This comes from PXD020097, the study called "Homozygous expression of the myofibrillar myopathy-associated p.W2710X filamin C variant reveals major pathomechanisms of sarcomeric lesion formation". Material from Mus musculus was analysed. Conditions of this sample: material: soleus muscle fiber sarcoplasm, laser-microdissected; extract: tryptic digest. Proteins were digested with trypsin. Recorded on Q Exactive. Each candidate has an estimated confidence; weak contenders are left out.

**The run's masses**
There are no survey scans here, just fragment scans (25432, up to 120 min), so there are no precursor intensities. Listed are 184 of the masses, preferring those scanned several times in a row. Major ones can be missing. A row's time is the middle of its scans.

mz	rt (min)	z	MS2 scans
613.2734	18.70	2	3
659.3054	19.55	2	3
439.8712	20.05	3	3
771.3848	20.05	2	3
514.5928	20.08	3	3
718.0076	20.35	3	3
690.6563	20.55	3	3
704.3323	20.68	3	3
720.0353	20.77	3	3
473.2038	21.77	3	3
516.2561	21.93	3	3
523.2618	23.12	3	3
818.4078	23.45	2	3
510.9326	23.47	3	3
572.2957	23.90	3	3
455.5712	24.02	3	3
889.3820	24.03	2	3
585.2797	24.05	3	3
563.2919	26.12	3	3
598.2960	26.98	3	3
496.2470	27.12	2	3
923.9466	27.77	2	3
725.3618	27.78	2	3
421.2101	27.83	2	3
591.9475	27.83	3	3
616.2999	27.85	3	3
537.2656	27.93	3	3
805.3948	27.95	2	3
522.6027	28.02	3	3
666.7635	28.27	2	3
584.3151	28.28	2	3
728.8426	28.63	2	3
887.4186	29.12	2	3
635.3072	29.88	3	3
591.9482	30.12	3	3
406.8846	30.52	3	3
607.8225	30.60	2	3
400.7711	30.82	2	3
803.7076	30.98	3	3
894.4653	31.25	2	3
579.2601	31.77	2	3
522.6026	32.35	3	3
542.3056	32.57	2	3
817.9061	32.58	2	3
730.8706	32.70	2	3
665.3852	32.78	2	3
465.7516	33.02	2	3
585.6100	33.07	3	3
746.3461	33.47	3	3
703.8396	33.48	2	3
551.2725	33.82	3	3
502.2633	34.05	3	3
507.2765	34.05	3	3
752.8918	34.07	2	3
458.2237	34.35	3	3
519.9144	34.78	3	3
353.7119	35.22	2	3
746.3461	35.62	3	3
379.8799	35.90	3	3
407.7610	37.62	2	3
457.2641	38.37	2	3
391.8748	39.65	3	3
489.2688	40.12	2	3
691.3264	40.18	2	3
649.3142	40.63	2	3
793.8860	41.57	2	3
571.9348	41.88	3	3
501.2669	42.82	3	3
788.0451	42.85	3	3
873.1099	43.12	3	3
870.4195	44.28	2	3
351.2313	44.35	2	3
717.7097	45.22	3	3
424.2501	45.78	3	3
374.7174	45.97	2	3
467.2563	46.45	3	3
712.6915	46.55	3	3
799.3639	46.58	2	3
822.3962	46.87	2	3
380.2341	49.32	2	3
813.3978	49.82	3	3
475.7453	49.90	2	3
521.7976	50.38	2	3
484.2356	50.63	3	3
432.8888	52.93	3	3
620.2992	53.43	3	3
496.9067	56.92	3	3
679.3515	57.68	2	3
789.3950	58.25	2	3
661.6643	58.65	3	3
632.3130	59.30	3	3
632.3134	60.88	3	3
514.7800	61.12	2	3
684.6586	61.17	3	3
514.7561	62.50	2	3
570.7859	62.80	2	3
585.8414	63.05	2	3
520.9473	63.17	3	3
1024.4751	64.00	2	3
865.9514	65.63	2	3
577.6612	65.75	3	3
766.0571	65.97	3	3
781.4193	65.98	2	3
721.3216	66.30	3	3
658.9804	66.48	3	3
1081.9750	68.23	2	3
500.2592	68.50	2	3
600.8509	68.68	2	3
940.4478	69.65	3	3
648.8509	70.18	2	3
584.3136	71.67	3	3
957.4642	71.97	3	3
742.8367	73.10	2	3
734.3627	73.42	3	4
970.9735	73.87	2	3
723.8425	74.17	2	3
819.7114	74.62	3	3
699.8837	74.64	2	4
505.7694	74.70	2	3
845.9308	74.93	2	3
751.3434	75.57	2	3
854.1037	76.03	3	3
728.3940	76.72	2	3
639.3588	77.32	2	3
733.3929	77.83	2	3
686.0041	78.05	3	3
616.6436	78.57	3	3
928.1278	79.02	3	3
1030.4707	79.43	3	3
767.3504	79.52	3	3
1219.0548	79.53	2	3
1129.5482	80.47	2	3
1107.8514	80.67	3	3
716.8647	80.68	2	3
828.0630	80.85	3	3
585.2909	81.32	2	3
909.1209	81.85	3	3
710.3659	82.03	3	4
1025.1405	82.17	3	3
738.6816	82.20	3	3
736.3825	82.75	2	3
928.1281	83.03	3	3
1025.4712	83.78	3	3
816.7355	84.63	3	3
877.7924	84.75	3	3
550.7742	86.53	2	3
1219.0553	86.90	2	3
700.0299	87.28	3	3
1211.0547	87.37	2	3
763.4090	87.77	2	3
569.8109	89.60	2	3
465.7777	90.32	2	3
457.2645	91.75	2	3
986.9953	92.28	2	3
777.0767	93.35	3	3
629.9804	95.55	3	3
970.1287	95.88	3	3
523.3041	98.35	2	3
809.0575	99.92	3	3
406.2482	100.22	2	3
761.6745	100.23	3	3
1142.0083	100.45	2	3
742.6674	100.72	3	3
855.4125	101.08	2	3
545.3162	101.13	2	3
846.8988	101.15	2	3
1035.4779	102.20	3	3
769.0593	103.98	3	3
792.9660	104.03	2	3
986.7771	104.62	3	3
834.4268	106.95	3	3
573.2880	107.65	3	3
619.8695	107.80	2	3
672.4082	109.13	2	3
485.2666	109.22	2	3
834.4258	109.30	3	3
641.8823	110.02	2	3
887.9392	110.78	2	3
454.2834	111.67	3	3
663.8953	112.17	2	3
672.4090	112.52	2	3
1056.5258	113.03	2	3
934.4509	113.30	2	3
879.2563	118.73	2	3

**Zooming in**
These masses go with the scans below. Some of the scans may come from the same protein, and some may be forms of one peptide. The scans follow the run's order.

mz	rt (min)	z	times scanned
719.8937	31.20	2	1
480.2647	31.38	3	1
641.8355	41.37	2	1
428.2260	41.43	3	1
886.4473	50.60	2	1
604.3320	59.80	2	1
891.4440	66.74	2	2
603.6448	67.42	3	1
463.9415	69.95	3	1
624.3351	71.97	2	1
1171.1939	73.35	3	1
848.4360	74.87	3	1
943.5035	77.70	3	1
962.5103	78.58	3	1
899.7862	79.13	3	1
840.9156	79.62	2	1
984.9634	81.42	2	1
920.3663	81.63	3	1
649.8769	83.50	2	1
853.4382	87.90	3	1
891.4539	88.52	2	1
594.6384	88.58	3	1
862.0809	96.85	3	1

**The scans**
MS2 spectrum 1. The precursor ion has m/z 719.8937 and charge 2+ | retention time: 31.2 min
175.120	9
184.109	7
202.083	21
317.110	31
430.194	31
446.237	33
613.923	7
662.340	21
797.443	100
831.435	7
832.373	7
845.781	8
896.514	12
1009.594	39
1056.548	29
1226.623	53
Best match: NSDIIVPHKYPR
ID confidence: 0.99
Peak annotations:
- y1, 175.120
- y6, 797.443
- y7, 896.514
- y8, 1009.594
- b2, 202.083
- b3, 317.110
- b4, 430.194

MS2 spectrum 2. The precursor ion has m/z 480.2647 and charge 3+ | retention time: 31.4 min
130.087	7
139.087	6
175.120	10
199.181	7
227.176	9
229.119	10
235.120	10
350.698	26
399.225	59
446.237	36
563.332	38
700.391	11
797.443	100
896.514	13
Same neutral mass as scan 1, at another charge and at about the same time. The peaks in common include scan 1's y1, y6 and y7.
Best match: NSDIIVPHKYPR
ID confidence: 0.90
Peak annotations:
- y1, 175.120
- y4, 563.332
- y5, 700.391
- y5^2+, 350.698
- y6, 797.443
- y6^2+, 399.225
- y7, 896.514
- internal II-CO, 199.181
- internal II, 227.176
- internal DI, 229.119
- internal PH, 235.120

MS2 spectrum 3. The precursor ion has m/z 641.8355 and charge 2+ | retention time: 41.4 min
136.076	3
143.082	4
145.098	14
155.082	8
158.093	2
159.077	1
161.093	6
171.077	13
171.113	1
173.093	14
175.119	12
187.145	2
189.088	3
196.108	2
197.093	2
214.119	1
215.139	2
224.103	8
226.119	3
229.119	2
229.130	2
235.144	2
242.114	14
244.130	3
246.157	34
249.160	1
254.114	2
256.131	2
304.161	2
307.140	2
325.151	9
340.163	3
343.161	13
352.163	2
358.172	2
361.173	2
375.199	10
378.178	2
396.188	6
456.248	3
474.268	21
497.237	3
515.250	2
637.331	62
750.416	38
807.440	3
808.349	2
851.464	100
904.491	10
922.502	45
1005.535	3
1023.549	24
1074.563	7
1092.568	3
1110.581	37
Best match: ATSTATLYVEAR
ID confidence: 0.99
Peak annotations:
- y1, 175.119
- y2, 246.157
- y3, 375.199
- y4, 474.268
- y5, 637.331
- y6, 750.416
- y7, 851.464
- y8, 922.502
- y9, 1023.549
- y10, 1110.581
- b2, 173.093
- b4, 361.173
- y1-NH3, 158.093
- y2-NH3, 229.130
- y3-NH3, 358.172
- y8-H2O, 904.491
- y9-H2O, 1005.535
- y10-H2O, 1092.568
- b2-H2O, 155.082
- b3-H2O, 242.114
- b4-H2O, 343.161
- b6-H2O, 515.250
- a2, 145.098
- internal TS-CO, 161.093
- internal TS-H2O, 171.077
- internal TL-CO, 187.145
- internal TS, 189.088
- internal TL, 215.139
- internal VE, 229.119
- imm. Y, 136.076

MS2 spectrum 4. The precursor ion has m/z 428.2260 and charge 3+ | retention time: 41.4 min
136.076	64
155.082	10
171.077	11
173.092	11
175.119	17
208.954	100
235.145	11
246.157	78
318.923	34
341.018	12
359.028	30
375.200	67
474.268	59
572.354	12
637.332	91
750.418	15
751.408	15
The same neutral mass as scan 3, in a different charge state and at about the same time. The peaks in common include scan 3's b2, y1, y2, y3, y4, y5 and y6.
Best match: ATSTATLYVEAR
ID confidence: 0.99
Peak annotations:
- y1, 175.119
- y2, 246.157
- y3, 375.200
- y4, 474.268
- y5, 637.332
- y6, 750.418
- b2, 173.092
- b2-H2O, 155.082
- imm. Y, 136.076

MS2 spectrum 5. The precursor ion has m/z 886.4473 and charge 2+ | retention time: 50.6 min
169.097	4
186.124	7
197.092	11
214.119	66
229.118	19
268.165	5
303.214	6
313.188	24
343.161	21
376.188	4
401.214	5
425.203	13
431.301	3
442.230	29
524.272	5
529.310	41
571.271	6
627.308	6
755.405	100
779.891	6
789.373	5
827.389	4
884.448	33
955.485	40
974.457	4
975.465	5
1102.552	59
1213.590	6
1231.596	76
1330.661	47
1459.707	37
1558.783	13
Best match: VNVEVEFAEPEPERK
ID confidence: 0.99
Peak annotations:
- y2, 303.214
- y4, 529.310
- y6, 755.405
- y7, 884.448
- y8, 955.485
- y9, 1102.552
- y10, 1231.596
- y11, 1330.661
- y12, 1459.707
- y13, 1558.783
- y13^2+, 779.891
- b2, 214.119
- b3, 313.188
- b4, 442.230
- y10-H2O, 1213.590
- b2-NH3, 197.092
- b4-NH3, 425.203
- b5-NH3, 524.272
- a2, 186.124
- internal VE, 229.118
- internal NVE, 343.161
- internal VEF, 376.188

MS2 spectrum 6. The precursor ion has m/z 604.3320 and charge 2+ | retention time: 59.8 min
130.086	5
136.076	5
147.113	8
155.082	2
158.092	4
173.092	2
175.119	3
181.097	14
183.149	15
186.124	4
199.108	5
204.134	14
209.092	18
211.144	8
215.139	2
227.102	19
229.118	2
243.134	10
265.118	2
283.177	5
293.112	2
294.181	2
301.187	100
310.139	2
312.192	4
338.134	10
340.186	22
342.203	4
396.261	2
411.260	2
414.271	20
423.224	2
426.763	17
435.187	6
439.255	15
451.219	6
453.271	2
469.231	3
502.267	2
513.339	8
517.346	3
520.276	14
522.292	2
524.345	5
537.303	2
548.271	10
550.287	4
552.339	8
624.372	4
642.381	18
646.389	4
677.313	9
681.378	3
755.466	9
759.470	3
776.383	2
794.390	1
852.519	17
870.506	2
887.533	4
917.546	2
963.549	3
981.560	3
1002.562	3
Best match: EPEPLEVLPGK
ID confidence: 0.99
Peak annotations:
- y1, 147.113
- y2, 204.134
- y3, 301.187
- y4, 414.271
- y5, 513.339
- y6, 642.381
- y7, 755.466
- y8, 852.519
- y8^2+, 426.763
- y9, 981.560
- b2, 227.102
- b7, 794.390
- y1-NH3, 130.086
- y2-H2O, 186.124
- y3-H2O, 283.177
- y4-H2O, 396.261
- y6-H2O, 624.372
- y9-H2O, 963.549
- b2-H2O, 209.092
- b3-H2O, 338.134
- b4-H2O, 435.187
- b5-H2O, 548.271
- b6-H2O, 677.313
- b7-H2O, 776.383
- a2, 199.108
- internal PG, 155.082
- internal PL-CO, 183.149
- internal PL, 211.144
- internal LE-CO, 215.139
- internal EV, 229.118
- internal LE, 243.134
- internal EPL, 340.186
- internal LEV, 342.203
- internal PLEV, 439.255
- internal EPLE, 469.231
- internal PLEVL, 552.339
Further peaks fit a co-eluting peptide: NAYEESLDQLETLKR, 3+, precursor 603.64. Ions: y1 175.119, y4 517.346, y5 646.389, y6 759.470, y7 887.533, y8 1002.562

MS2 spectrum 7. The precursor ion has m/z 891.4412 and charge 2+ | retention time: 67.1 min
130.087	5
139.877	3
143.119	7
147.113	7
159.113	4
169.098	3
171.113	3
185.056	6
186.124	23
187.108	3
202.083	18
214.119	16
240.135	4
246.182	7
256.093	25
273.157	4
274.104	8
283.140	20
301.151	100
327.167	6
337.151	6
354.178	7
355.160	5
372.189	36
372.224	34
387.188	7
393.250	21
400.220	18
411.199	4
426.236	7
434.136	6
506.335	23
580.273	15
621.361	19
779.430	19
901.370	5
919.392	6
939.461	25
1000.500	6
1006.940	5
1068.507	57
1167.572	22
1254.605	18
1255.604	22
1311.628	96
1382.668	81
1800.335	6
Best match: VSNVAGSVEC(cam)SADLFVK
ID confidence: 0.99
Peak annotations:
- y1, 147.113
- y2, 246.182
- y3, 393.250
- y4, 506.335
- y5, 621.361
- y7, 779.430
- y8, 939.461
- y9, 1068.507
- y10, 1167.572
- y11, 1254.605
- y12, 1311.628
- y13, 1382.668
- b2, 187.108
- b3, 301.151
- b4, 400.220
- y1-NH3, 130.087
- b2-H2O, 169.098
- b3-H2O, 283.140
- a2, 159.113
- a3, 273.157
- a4, 372.224
- internal VA-CO, 143.119
- internal VA, 171.113
- internal NV-CO, 186.124
- internal SN, 202.083
- internal NV, 214.119
- internal SAD-H2O, 256.093
- internal SAD, 274.104
- internal SNVA, 372.189
- internal SADL, 387.188
- internal C(cam)SAD, 434.136
- y11 isotope, 1255.604

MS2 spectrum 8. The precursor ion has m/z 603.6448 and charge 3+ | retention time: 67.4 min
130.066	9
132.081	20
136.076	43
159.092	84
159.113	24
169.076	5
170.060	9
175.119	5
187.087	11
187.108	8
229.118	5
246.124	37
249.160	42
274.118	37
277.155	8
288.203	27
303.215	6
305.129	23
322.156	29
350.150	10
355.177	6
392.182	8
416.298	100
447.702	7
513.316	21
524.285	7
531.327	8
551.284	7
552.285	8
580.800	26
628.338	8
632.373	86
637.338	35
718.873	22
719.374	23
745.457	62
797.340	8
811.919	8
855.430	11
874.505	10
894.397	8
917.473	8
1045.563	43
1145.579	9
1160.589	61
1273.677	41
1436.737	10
Best match: VSWYLDGNEITDLRK
ID confidence: 0.99
Peak annotations:
- y2, 303.215
- y3, 416.298
- y4, 531.327
- y5, 632.373
- y6, 745.457
- y7, 874.505
- y9, 1045.563
- y10, 1160.589
- y10^2+, 580.800
- y11, 1273.677
- y11^2+, 637.338
- y12, 1436.737
- y12^2+, 718.873
- y13^2+, 811.919
- y14^2+, 855.430
- b2, 187.108
- y4-H2O, 513.316
- y11-H2O^2+, 628.338
- b3-H2O, 355.177
- a2, 159.113
- internal LD, 229.118
- internal SW-CO, 246.124
- internal YL-CO, 249.160
- internal SW, 274.118
- internal YL, 277.155
- internal WY-CO, 322.156
- internal WY, 350.150
- internal YLD, 392.182
- imm. Y, 136.076
- imm. W, 159.092
- y12^2+ isotope, 719.374

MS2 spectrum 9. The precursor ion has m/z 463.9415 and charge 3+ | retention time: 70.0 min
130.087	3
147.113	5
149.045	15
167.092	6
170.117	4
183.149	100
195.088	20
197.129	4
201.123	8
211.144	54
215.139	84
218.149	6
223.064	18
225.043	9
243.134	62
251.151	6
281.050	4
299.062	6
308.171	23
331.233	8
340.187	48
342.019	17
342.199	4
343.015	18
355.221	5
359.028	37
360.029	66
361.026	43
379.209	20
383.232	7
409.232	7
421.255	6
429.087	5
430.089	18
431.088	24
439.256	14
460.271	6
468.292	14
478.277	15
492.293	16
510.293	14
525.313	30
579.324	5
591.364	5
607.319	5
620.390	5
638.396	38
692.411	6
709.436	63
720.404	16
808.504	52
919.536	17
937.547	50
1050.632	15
Best match: IEPLEVALGHLAK
ID confidence: 0.99
Peak annotations:
- y1, 147.113
- y2, 218.149
- y3, 331.233
- y4, 468.292
- y5, 525.313
- y6, 638.396
- y7, 709.436
- y7^2+, 355.221
- y8, 808.504
- y9, 937.547
- y10, 1050.632
- y11^3+, 383.232
- b2, 243.134
- b3, 340.187
- y1-NH3, 130.087
- y2-NH3, 201.123
- y7-NH3, 692.411
- y9-H2O, 919.536
- y9-H2O^2+, 460.271
- a2, 215.139
- internal GH-CO, 167.092
- internal PL-CO, 183.149
- internal GH, 195.088
- internal PL, 211.144
- internal HL, 251.151
- internal LGH, 308.171
- internal LEV, 342.199
- internal ALGH, 379.209
- internal LGHL, 421.255
- internal PLEV, 439.256
- internal PLEVA, 510.293

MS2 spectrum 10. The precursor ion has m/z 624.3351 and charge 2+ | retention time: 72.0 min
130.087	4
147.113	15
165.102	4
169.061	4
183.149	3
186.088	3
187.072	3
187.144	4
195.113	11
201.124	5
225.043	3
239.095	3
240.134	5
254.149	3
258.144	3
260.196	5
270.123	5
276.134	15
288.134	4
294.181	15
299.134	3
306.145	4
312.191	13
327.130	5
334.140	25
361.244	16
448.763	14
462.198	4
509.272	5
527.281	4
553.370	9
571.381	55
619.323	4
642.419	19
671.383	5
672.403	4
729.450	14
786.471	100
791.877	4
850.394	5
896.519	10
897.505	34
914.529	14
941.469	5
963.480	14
Best match: (fo)-SAFQGSAPLTIK
ID confidence: 0.85
Peak annotations:
- y1, 147.113
- y2, 260.196
- y3, 361.244
- y5, 571.381
- y6, 642.419
- y7, 729.450
- y8, 786.471
- y9, 914.529
- b2, 187.072
- b3, 334.140
- b4, 462.198
- y1-NH3, 130.087
- y5-H2O, 553.370
- y9-H2O, 896.519
- y9-NH3, 897.505
- y9-H2O^2+, 448.763
- b2-H2O, 169.061
- a3, 306.145
- internal QG, 186.088
- internal FQ, 276.134
- internal PLT-H2O, 294.181
- internal PLT, 312.191

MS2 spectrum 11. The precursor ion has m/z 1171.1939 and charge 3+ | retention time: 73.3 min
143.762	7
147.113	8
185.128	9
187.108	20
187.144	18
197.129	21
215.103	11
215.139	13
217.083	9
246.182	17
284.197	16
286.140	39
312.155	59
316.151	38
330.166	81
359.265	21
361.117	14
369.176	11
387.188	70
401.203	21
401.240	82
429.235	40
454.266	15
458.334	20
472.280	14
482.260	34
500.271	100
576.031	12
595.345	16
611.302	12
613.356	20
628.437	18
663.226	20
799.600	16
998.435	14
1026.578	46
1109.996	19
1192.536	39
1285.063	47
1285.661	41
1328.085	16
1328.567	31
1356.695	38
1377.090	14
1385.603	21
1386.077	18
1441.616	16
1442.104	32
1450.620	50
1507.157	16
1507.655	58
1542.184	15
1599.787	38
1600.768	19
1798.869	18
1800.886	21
Best match: LTDVAIEDSGEYMC(cam)EAQNEAGSDHC(cam)TGIVIVK
ID confidence: 0.99
Peak annotations:
- y1, 147.113
- y2, 246.182
- y3, 359.265
- y4, 458.334
- y6, 628.437
- y9, 1026.578
- y12, 1285.661
- y13, 1356.695
- y15, 1599.787
- y17, 1798.869
- y20^2+, 1109.996
- y24^2+, 1328.085
- y25^2+, 1385.603
- y28^2+, 1542.184
- b2, 215.139
- b3, 330.166
- b4, 429.235
- b5, 500.271
- b6, 613.356
- y25-NH3^2+, 1377.090
- y26-NH3^2+, 1441.616
- b2-H2O, 197.129
- b3-H2O, 312.155
- b5-H2O, 482.260
- b6-H2O, 595.345
- a2, 187.144
- a4, 401.240
- a5, 472.280
- internal AI, 185.128
- internal DV-CO, 187.108
- internal DV, 215.103
- internal TD, 217.083
- internal VAI, 284.197
- internal DVA, 286.140
- internal TDV, 316.151
- internal C(cam)EA, 361.117
- internal TDVA, 387.188

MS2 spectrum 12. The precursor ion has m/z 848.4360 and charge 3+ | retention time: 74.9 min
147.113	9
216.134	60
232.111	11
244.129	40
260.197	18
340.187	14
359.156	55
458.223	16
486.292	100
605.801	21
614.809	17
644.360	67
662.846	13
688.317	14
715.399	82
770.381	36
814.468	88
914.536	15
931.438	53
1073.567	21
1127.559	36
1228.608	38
Best match: (cam)-SVDVTEKDPVTLEC(cam)VVAGTPELK
ID confidence: 0.70
Peak annotations:
- y1, 147.113
- y2, 260.197
- y4, 486.292
- y6, 644.360
- y7, 715.399
- y8, 814.468
- y10, 1073.567
- b2, 244.129
- b3, 359.156
- b4, 458.223
- b6, 688.317
- b8, 931.438
- b10, 1127.559
- b11, 1228.608
- b11^2+, 614.809
- b11-H2O^2+, 605.801
- a2, 216.134
- internal PEL, 340.187

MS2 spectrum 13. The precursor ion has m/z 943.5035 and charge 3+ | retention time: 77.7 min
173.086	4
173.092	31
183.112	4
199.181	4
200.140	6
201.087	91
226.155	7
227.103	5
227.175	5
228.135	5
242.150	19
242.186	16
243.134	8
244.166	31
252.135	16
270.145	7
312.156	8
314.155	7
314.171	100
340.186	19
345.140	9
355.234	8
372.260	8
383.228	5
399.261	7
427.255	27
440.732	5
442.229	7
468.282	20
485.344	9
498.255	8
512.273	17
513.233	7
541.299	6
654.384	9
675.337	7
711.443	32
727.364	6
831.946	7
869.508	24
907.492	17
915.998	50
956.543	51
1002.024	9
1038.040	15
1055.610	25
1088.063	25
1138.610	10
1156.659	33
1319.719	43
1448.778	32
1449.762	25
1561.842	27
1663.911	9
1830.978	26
Best match: AELIQVTAGDPATLEYTVSGTPELKPK
ID confidence: 0.99
Peak annotations:
- y2, 244.166
- y3, 372.260
- y4, 485.344
- y6, 711.443
- y8, 869.508
- y9, 956.543
- y10, 1055.610
- y11, 1156.659
- y12, 1319.719
- y13, 1448.778
- y14, 1561.842
- y15^2+, 831.946
- y17, 1830.978
- y17^2+, 915.998
- y19^2+, 1002.024
- y21^2+, 1088.063
- b2, 201.087
- b3, 314.171
- b4, 427.255
- b6, 654.384
- y2-H2O, 226.155
- y3-NH3, 355.234
- y17-NH3^2+, 907.492
- a2, 173.092
- a4, 399.261
- internal LI-CO, 199.181
- internal QV-CO, 200.140
- internal PE, 227.103
- internal LI, 227.175
- internal QV, 228.135
- internal IQ, 242.150
- internal LK, 242.186
- internal EL, 243.134
- internal PAT-H2O, 252.135
- internal PAT, 270.145
- internal PEL, 340.186
- internal TAGD, 345.140
- internal PATL, 383.228
- internal PELK, 468.282
- internal PATLE, 512.273
- internal PATLEY, 675.337

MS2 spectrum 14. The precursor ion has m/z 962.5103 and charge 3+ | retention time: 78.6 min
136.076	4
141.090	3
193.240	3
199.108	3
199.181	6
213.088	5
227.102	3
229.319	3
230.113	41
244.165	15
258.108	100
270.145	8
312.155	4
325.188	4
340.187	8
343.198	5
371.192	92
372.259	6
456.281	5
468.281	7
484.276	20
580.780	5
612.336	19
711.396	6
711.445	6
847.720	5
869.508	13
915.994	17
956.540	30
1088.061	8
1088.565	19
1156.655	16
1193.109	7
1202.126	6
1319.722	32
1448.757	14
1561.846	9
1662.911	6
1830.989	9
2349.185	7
Against scan 13, the neutral mass is about 57.02 Da heavier. Shared peaks include scan 13's y9, y11, y12, y13, y14, y17, y17^2+ and y21^2+. Moved by the same mass: scan 13's b2 to 258.108, b3 to 371.192, b4 to 484.276, b6 to 711.396.
Best match: (cam)-AELIQVTAGDPATLEYTVSGTPELKPK
ID confidence: 0.75
Peak annotations:
- y2, 244.165
- y3, 372.259
- y6, 711.445
- y8, 869.508
- y9, 956.540
- y11, 1156.655
- y12, 1319.722
- y13, 1448.757
- y14, 1561.846
- y17, 1830.989
- y17^2+, 915.994
- y21^2+, 1088.061
- b2, 258.108
- b3, 371.192
- b4, 484.276
- b5, 612.336
- b6, 711.396
- y23-NH3^2+, 1193.109
- a2, 230.113
- a3, 343.198
- a4, 456.281
- internal TP, 199.108
- internal DP, 213.088
- internal PE, 227.102
- internal PAT, 270.145
- internal PEL, 340.187
- internal PELK, 468.281
- imm. Y, 136.076
- y21^2+ isotope, 1088.565

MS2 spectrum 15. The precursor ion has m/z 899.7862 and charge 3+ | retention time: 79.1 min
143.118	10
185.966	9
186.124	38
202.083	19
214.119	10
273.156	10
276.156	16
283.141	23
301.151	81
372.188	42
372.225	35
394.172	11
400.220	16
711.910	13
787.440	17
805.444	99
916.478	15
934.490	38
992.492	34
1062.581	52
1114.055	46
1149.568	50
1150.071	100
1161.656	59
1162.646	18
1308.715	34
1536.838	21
Against scan 7, the neutral mass is about 915.47 Da heavier. The peaks in common include that scan's b3 and b4. Shifted by that mass: scan 7's y1 to 1062.581 (y9 here), y2 to 1161.656 (y10 here), y3 to 1308.715 (y11 here), y5 to 1536.838 (y13 here).
Best match: VSNVAGSVEC(cam)SADLFVKEPATFIEK
ID confidence: 0.90
Peak annotations:
- y2, 276.156
- y7, 805.444
- y8, 934.490
- y9, 1062.581
- y10, 1161.656
- y11, 1308.715
- y13, 1536.838
- y17^2+, 992.492
- y20^2+, 1114.055
- y21^2+, 1149.568
- b3, 301.151
- b4, 400.220
- y7-H2O, 787.440
- y8-H2O, 916.478
- b3-H2O, 283.141
- a3, 273.156
- a4, 372.225
- internal NV-CO, 186.124
- internal SN, 202.083
- internal NV, 214.119
- internal SNVA, 372.188
- y21^2+ isotope, 1150.071

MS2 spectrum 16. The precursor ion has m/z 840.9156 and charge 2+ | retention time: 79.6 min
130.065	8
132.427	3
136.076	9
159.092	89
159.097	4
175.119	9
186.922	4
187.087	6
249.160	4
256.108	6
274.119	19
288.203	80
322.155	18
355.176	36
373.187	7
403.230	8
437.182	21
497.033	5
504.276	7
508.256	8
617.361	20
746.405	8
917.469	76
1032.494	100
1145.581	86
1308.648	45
Compared with scan 8, this peptide measures about 128.10 Da lighter. Moved by the same mass: that scan's y2 to 175.119 (y1 here), y3 to 288.203 (y2 here), y4 to 403.230 (y3 here), y5 to 504.276 (y4 here), y6 to 617.361 (y5 here).
Best match: VSWYLDGNEITDLR
ID confidence: 0.99
Peak annotations:
- y1, 175.119
- y2, 288.203
- y3, 403.230
- y4, 504.276
- y5, 617.361
- y6, 746.405
- y8, 917.469
- y9, 1032.494
- y10, 1145.581
- y11, 1308.648
- b3, 373.187
- b3-H2O, 355.176
- internal SW-H2O, 256.108
- internal SW, 274.119
- internal SWY, 437.182
- imm. Y, 136.076
- imm. W, 159.092

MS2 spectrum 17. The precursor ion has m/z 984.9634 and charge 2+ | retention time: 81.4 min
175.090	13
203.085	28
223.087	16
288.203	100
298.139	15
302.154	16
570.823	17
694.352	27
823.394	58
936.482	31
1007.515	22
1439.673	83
Best match: MAVDISESEAIESGFDIR
ID confidence: 0.90
Peak annotations:
- y2, 288.203
- y6, 694.352
- y7, 823.394
- y8, 936.482
- y9, 1007.515
- y13, 1439.673
- b2, 203.085
- b3, 302.154
- a2, 175.090

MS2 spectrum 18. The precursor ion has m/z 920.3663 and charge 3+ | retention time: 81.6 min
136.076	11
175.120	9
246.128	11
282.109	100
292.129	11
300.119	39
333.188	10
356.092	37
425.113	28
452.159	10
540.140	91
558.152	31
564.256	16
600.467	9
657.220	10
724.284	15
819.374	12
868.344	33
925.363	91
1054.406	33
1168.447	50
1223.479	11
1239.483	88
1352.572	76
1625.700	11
Best match: C(pyrocam)DPSDVGEYQC(cam)IIANEGGSC(cam)AC(cam)SAR
ID confidence: 0.70
Peak annotations:
- y1, 175.120
- y3, 333.188
- y5, 564.256
- y6, 724.284
- y8, 868.344
- y9, 925.363
- y10, 1054.406
- y11, 1168.447
- y12, 1239.483
- y13, 1352.572
- y15, 1625.700
- b3, 356.092
- b5, 558.152
- b6, 657.220
- b4-H2O, 425.113
- b5-H2O, 540.140
- internal DPS-H2O, 282.109
- internal YQ, 292.129
- internal DPS, 300.119
- internal YQC(cam), 452.159
- imm. Y, 136.076

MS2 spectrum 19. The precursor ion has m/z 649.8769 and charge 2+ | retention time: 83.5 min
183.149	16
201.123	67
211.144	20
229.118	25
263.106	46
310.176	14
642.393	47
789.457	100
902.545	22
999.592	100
Best match: DIAPLFTK(fo)PLR
ID confidence: 0.85
Other candidates: DIAPLFT(fo)KPLR, probability 0.05
Peak annotations, taking the likeliest candidate:
- y5, 642.393
- y6, 789.457
- y7, 902.545
- y8, 999.592
- b2, 229.118
- a2, 201.123
- internal PL-CO, 183.149
- internal PL, 211.144

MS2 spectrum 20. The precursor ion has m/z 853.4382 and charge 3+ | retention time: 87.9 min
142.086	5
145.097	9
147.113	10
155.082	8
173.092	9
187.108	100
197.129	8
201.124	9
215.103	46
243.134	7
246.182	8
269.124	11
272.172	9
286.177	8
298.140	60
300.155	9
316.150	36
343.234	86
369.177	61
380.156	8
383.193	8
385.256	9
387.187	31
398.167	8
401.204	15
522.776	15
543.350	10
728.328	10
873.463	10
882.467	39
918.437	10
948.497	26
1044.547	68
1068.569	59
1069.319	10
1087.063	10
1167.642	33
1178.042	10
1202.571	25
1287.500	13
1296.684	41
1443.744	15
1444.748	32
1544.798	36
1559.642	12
Best match: DVTALENATVTFEVSVSHDTVPVK
ID confidence: 0.99
Peak annotations:
- y1, 147.113
- y2, 246.182
- y3, 343.234
- y5, 543.350
- y8, 882.467
- y10, 1068.569
- y11, 1167.642
- y12, 1296.684
- y13, 1443.744
- y14, 1544.798
- b2, 215.103
- b3, 316.150
- b4, 387.187
- b3-H2O, 298.140
- b4-H2O, 369.177
- a2, 187.108
- internal TA-CO, 145.097
- internal TA-H2O, 155.082
- internal TA, 173.092
- internal VP, 197.129
- internal VT, 201.124
- internal LE, 243.134
- internal TAL, 286.177

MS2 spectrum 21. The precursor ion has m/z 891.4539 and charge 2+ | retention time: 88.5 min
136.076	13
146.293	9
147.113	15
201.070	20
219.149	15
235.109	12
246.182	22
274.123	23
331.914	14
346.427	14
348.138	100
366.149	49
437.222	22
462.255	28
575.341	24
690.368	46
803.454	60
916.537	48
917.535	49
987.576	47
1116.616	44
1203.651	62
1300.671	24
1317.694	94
Best match: MSFVNSEAILDITDVK
ID confidence: 0.99
Peak annotations:
- y1, 147.113
- y2, 246.182
- y4, 462.255
- y5, 575.341
- y6, 690.368
- y7, 803.454
- y8, 916.537
- y9, 987.576
- y10, 1116.616
- y11, 1203.651
- y12, 1317.694
- b3, 366.149
- y12-NH3, 1300.671
- b2-H2O, 201.070
- b3-H2O, 348.138
- internal SF, 235.109
- y8 isotope, 917.535

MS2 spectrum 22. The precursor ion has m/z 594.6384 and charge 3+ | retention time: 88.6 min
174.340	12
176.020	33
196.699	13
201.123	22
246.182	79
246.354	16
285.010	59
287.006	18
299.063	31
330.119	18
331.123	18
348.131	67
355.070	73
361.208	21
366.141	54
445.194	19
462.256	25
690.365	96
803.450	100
The same neutral mass as scan 21, at another charge and at about the same time. The peaks in common include scan 21's y2, y4, y6 and y7.
Best match: MSFVNSEAILDITDVK
ID confidence: 0.90
Peak annotations:
- y2, 246.182
- y3, 361.208
- y4, 462.256
- y6, 690.365
- y7, 803.450
- internal NSE, 331.123
- internal DITD, 445.194

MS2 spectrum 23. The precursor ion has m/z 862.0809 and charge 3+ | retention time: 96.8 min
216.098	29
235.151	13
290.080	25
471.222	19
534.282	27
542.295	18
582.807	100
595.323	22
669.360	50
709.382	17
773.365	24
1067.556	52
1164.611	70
Best match: NTEVSLEC(cam)ELSGTPPFEVVWYK
ID confidence: 0.60
Peak annotations:
- y4, 595.323
- y8, 1067.556
- y8^2+, 534.282
- y9, 1164.611
- y9^2+, 582.807
- b2, 216.098
- b7, 773.365
- internal EC(cam), 290.080
- internal PPFE, 471.222
- internal PPFEVV, 669.360

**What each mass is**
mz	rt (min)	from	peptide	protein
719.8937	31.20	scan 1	NSDIIVPHKYPR	Ttn
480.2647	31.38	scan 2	NSDIIVPHKYPR	Ttn
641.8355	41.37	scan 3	ATSTATLYVEAR	Ttn
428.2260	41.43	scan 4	ATSTATLYVEAR	Ttn
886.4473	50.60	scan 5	VNVEVEFAEPEPERK	Ttn
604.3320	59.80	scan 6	EPEPLEVLPGK	Ttn
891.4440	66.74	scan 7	VSNVAGSVEC(cam)SADLFVK	Ttn
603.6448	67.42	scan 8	VSWYLDGNEITDLRK	Ttn
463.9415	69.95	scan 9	IEPLEVALGHLAK	Ttn
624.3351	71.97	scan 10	(fo)-SAFQGSAPLTIK	Ttn
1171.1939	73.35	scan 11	LTDVAIEDSGEYMC(cam)EAQNEAGSDHC(cam)TGIVIVK	Ttn
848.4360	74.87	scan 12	(cam)-SVDVTEKDPVTLEC(cam)VVAGTPELK (uncertain)	Ttn, if the peptide is right
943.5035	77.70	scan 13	AELIQVTAGDPATLEYTVSGTPELKPK	Ttn
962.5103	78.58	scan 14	(cam)-AELIQVTAGDPATLEYTVSGTPELKPK (uncertain)	Ttn, if the peptide is right
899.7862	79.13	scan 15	VSNVAGSVEC(cam)SADLFVKEPATFIEK	Ttn
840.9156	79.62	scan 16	VSWYLDGNEITDLR	Ttn
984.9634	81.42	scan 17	MAVDISESEAIESGFDIR	Ttn
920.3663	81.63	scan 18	C(pyrocam)DPSDVGEYQC(cam)IIANEGGSC(cam)AC(cam)SAR (uncertain)	Ttn, if the peptide is right
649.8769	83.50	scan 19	DIAPLFTK(fo)PLR (site uncertain)	Ttn
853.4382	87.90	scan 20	DVTALENATVTFEVSVSHDTVPVK	Ttn
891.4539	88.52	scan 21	MSFVNSEAILDITDVK	Ttn
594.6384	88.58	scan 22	MSFVNSEAILDITDVK	Ttn
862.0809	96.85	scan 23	NTEVSLEC(cam)ELSGTPPFEVVWYK (uncertain)	Ttn, if the peptide is right

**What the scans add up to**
- Scans 1, 2, 3, 4, 5, 6, 7, 8, 9, 10, 11, 13, 15, 16, 17, 19, 20, 21 and 22: 16 peptides of Titin (Ttn, A2ASS6). These scans cover residues 1281-1298, 1598-1609, 1651-1665, 2809-2832, 3051-3062, 4350-4362, 4674-4689, 4911-4937, 4998-5008, 5115-5126, 5168-5192, 5247-5278, 5781-5795 and 6786-6796 of its 35213 residues. Scans 12, 14, 18 and 23 may belong here too.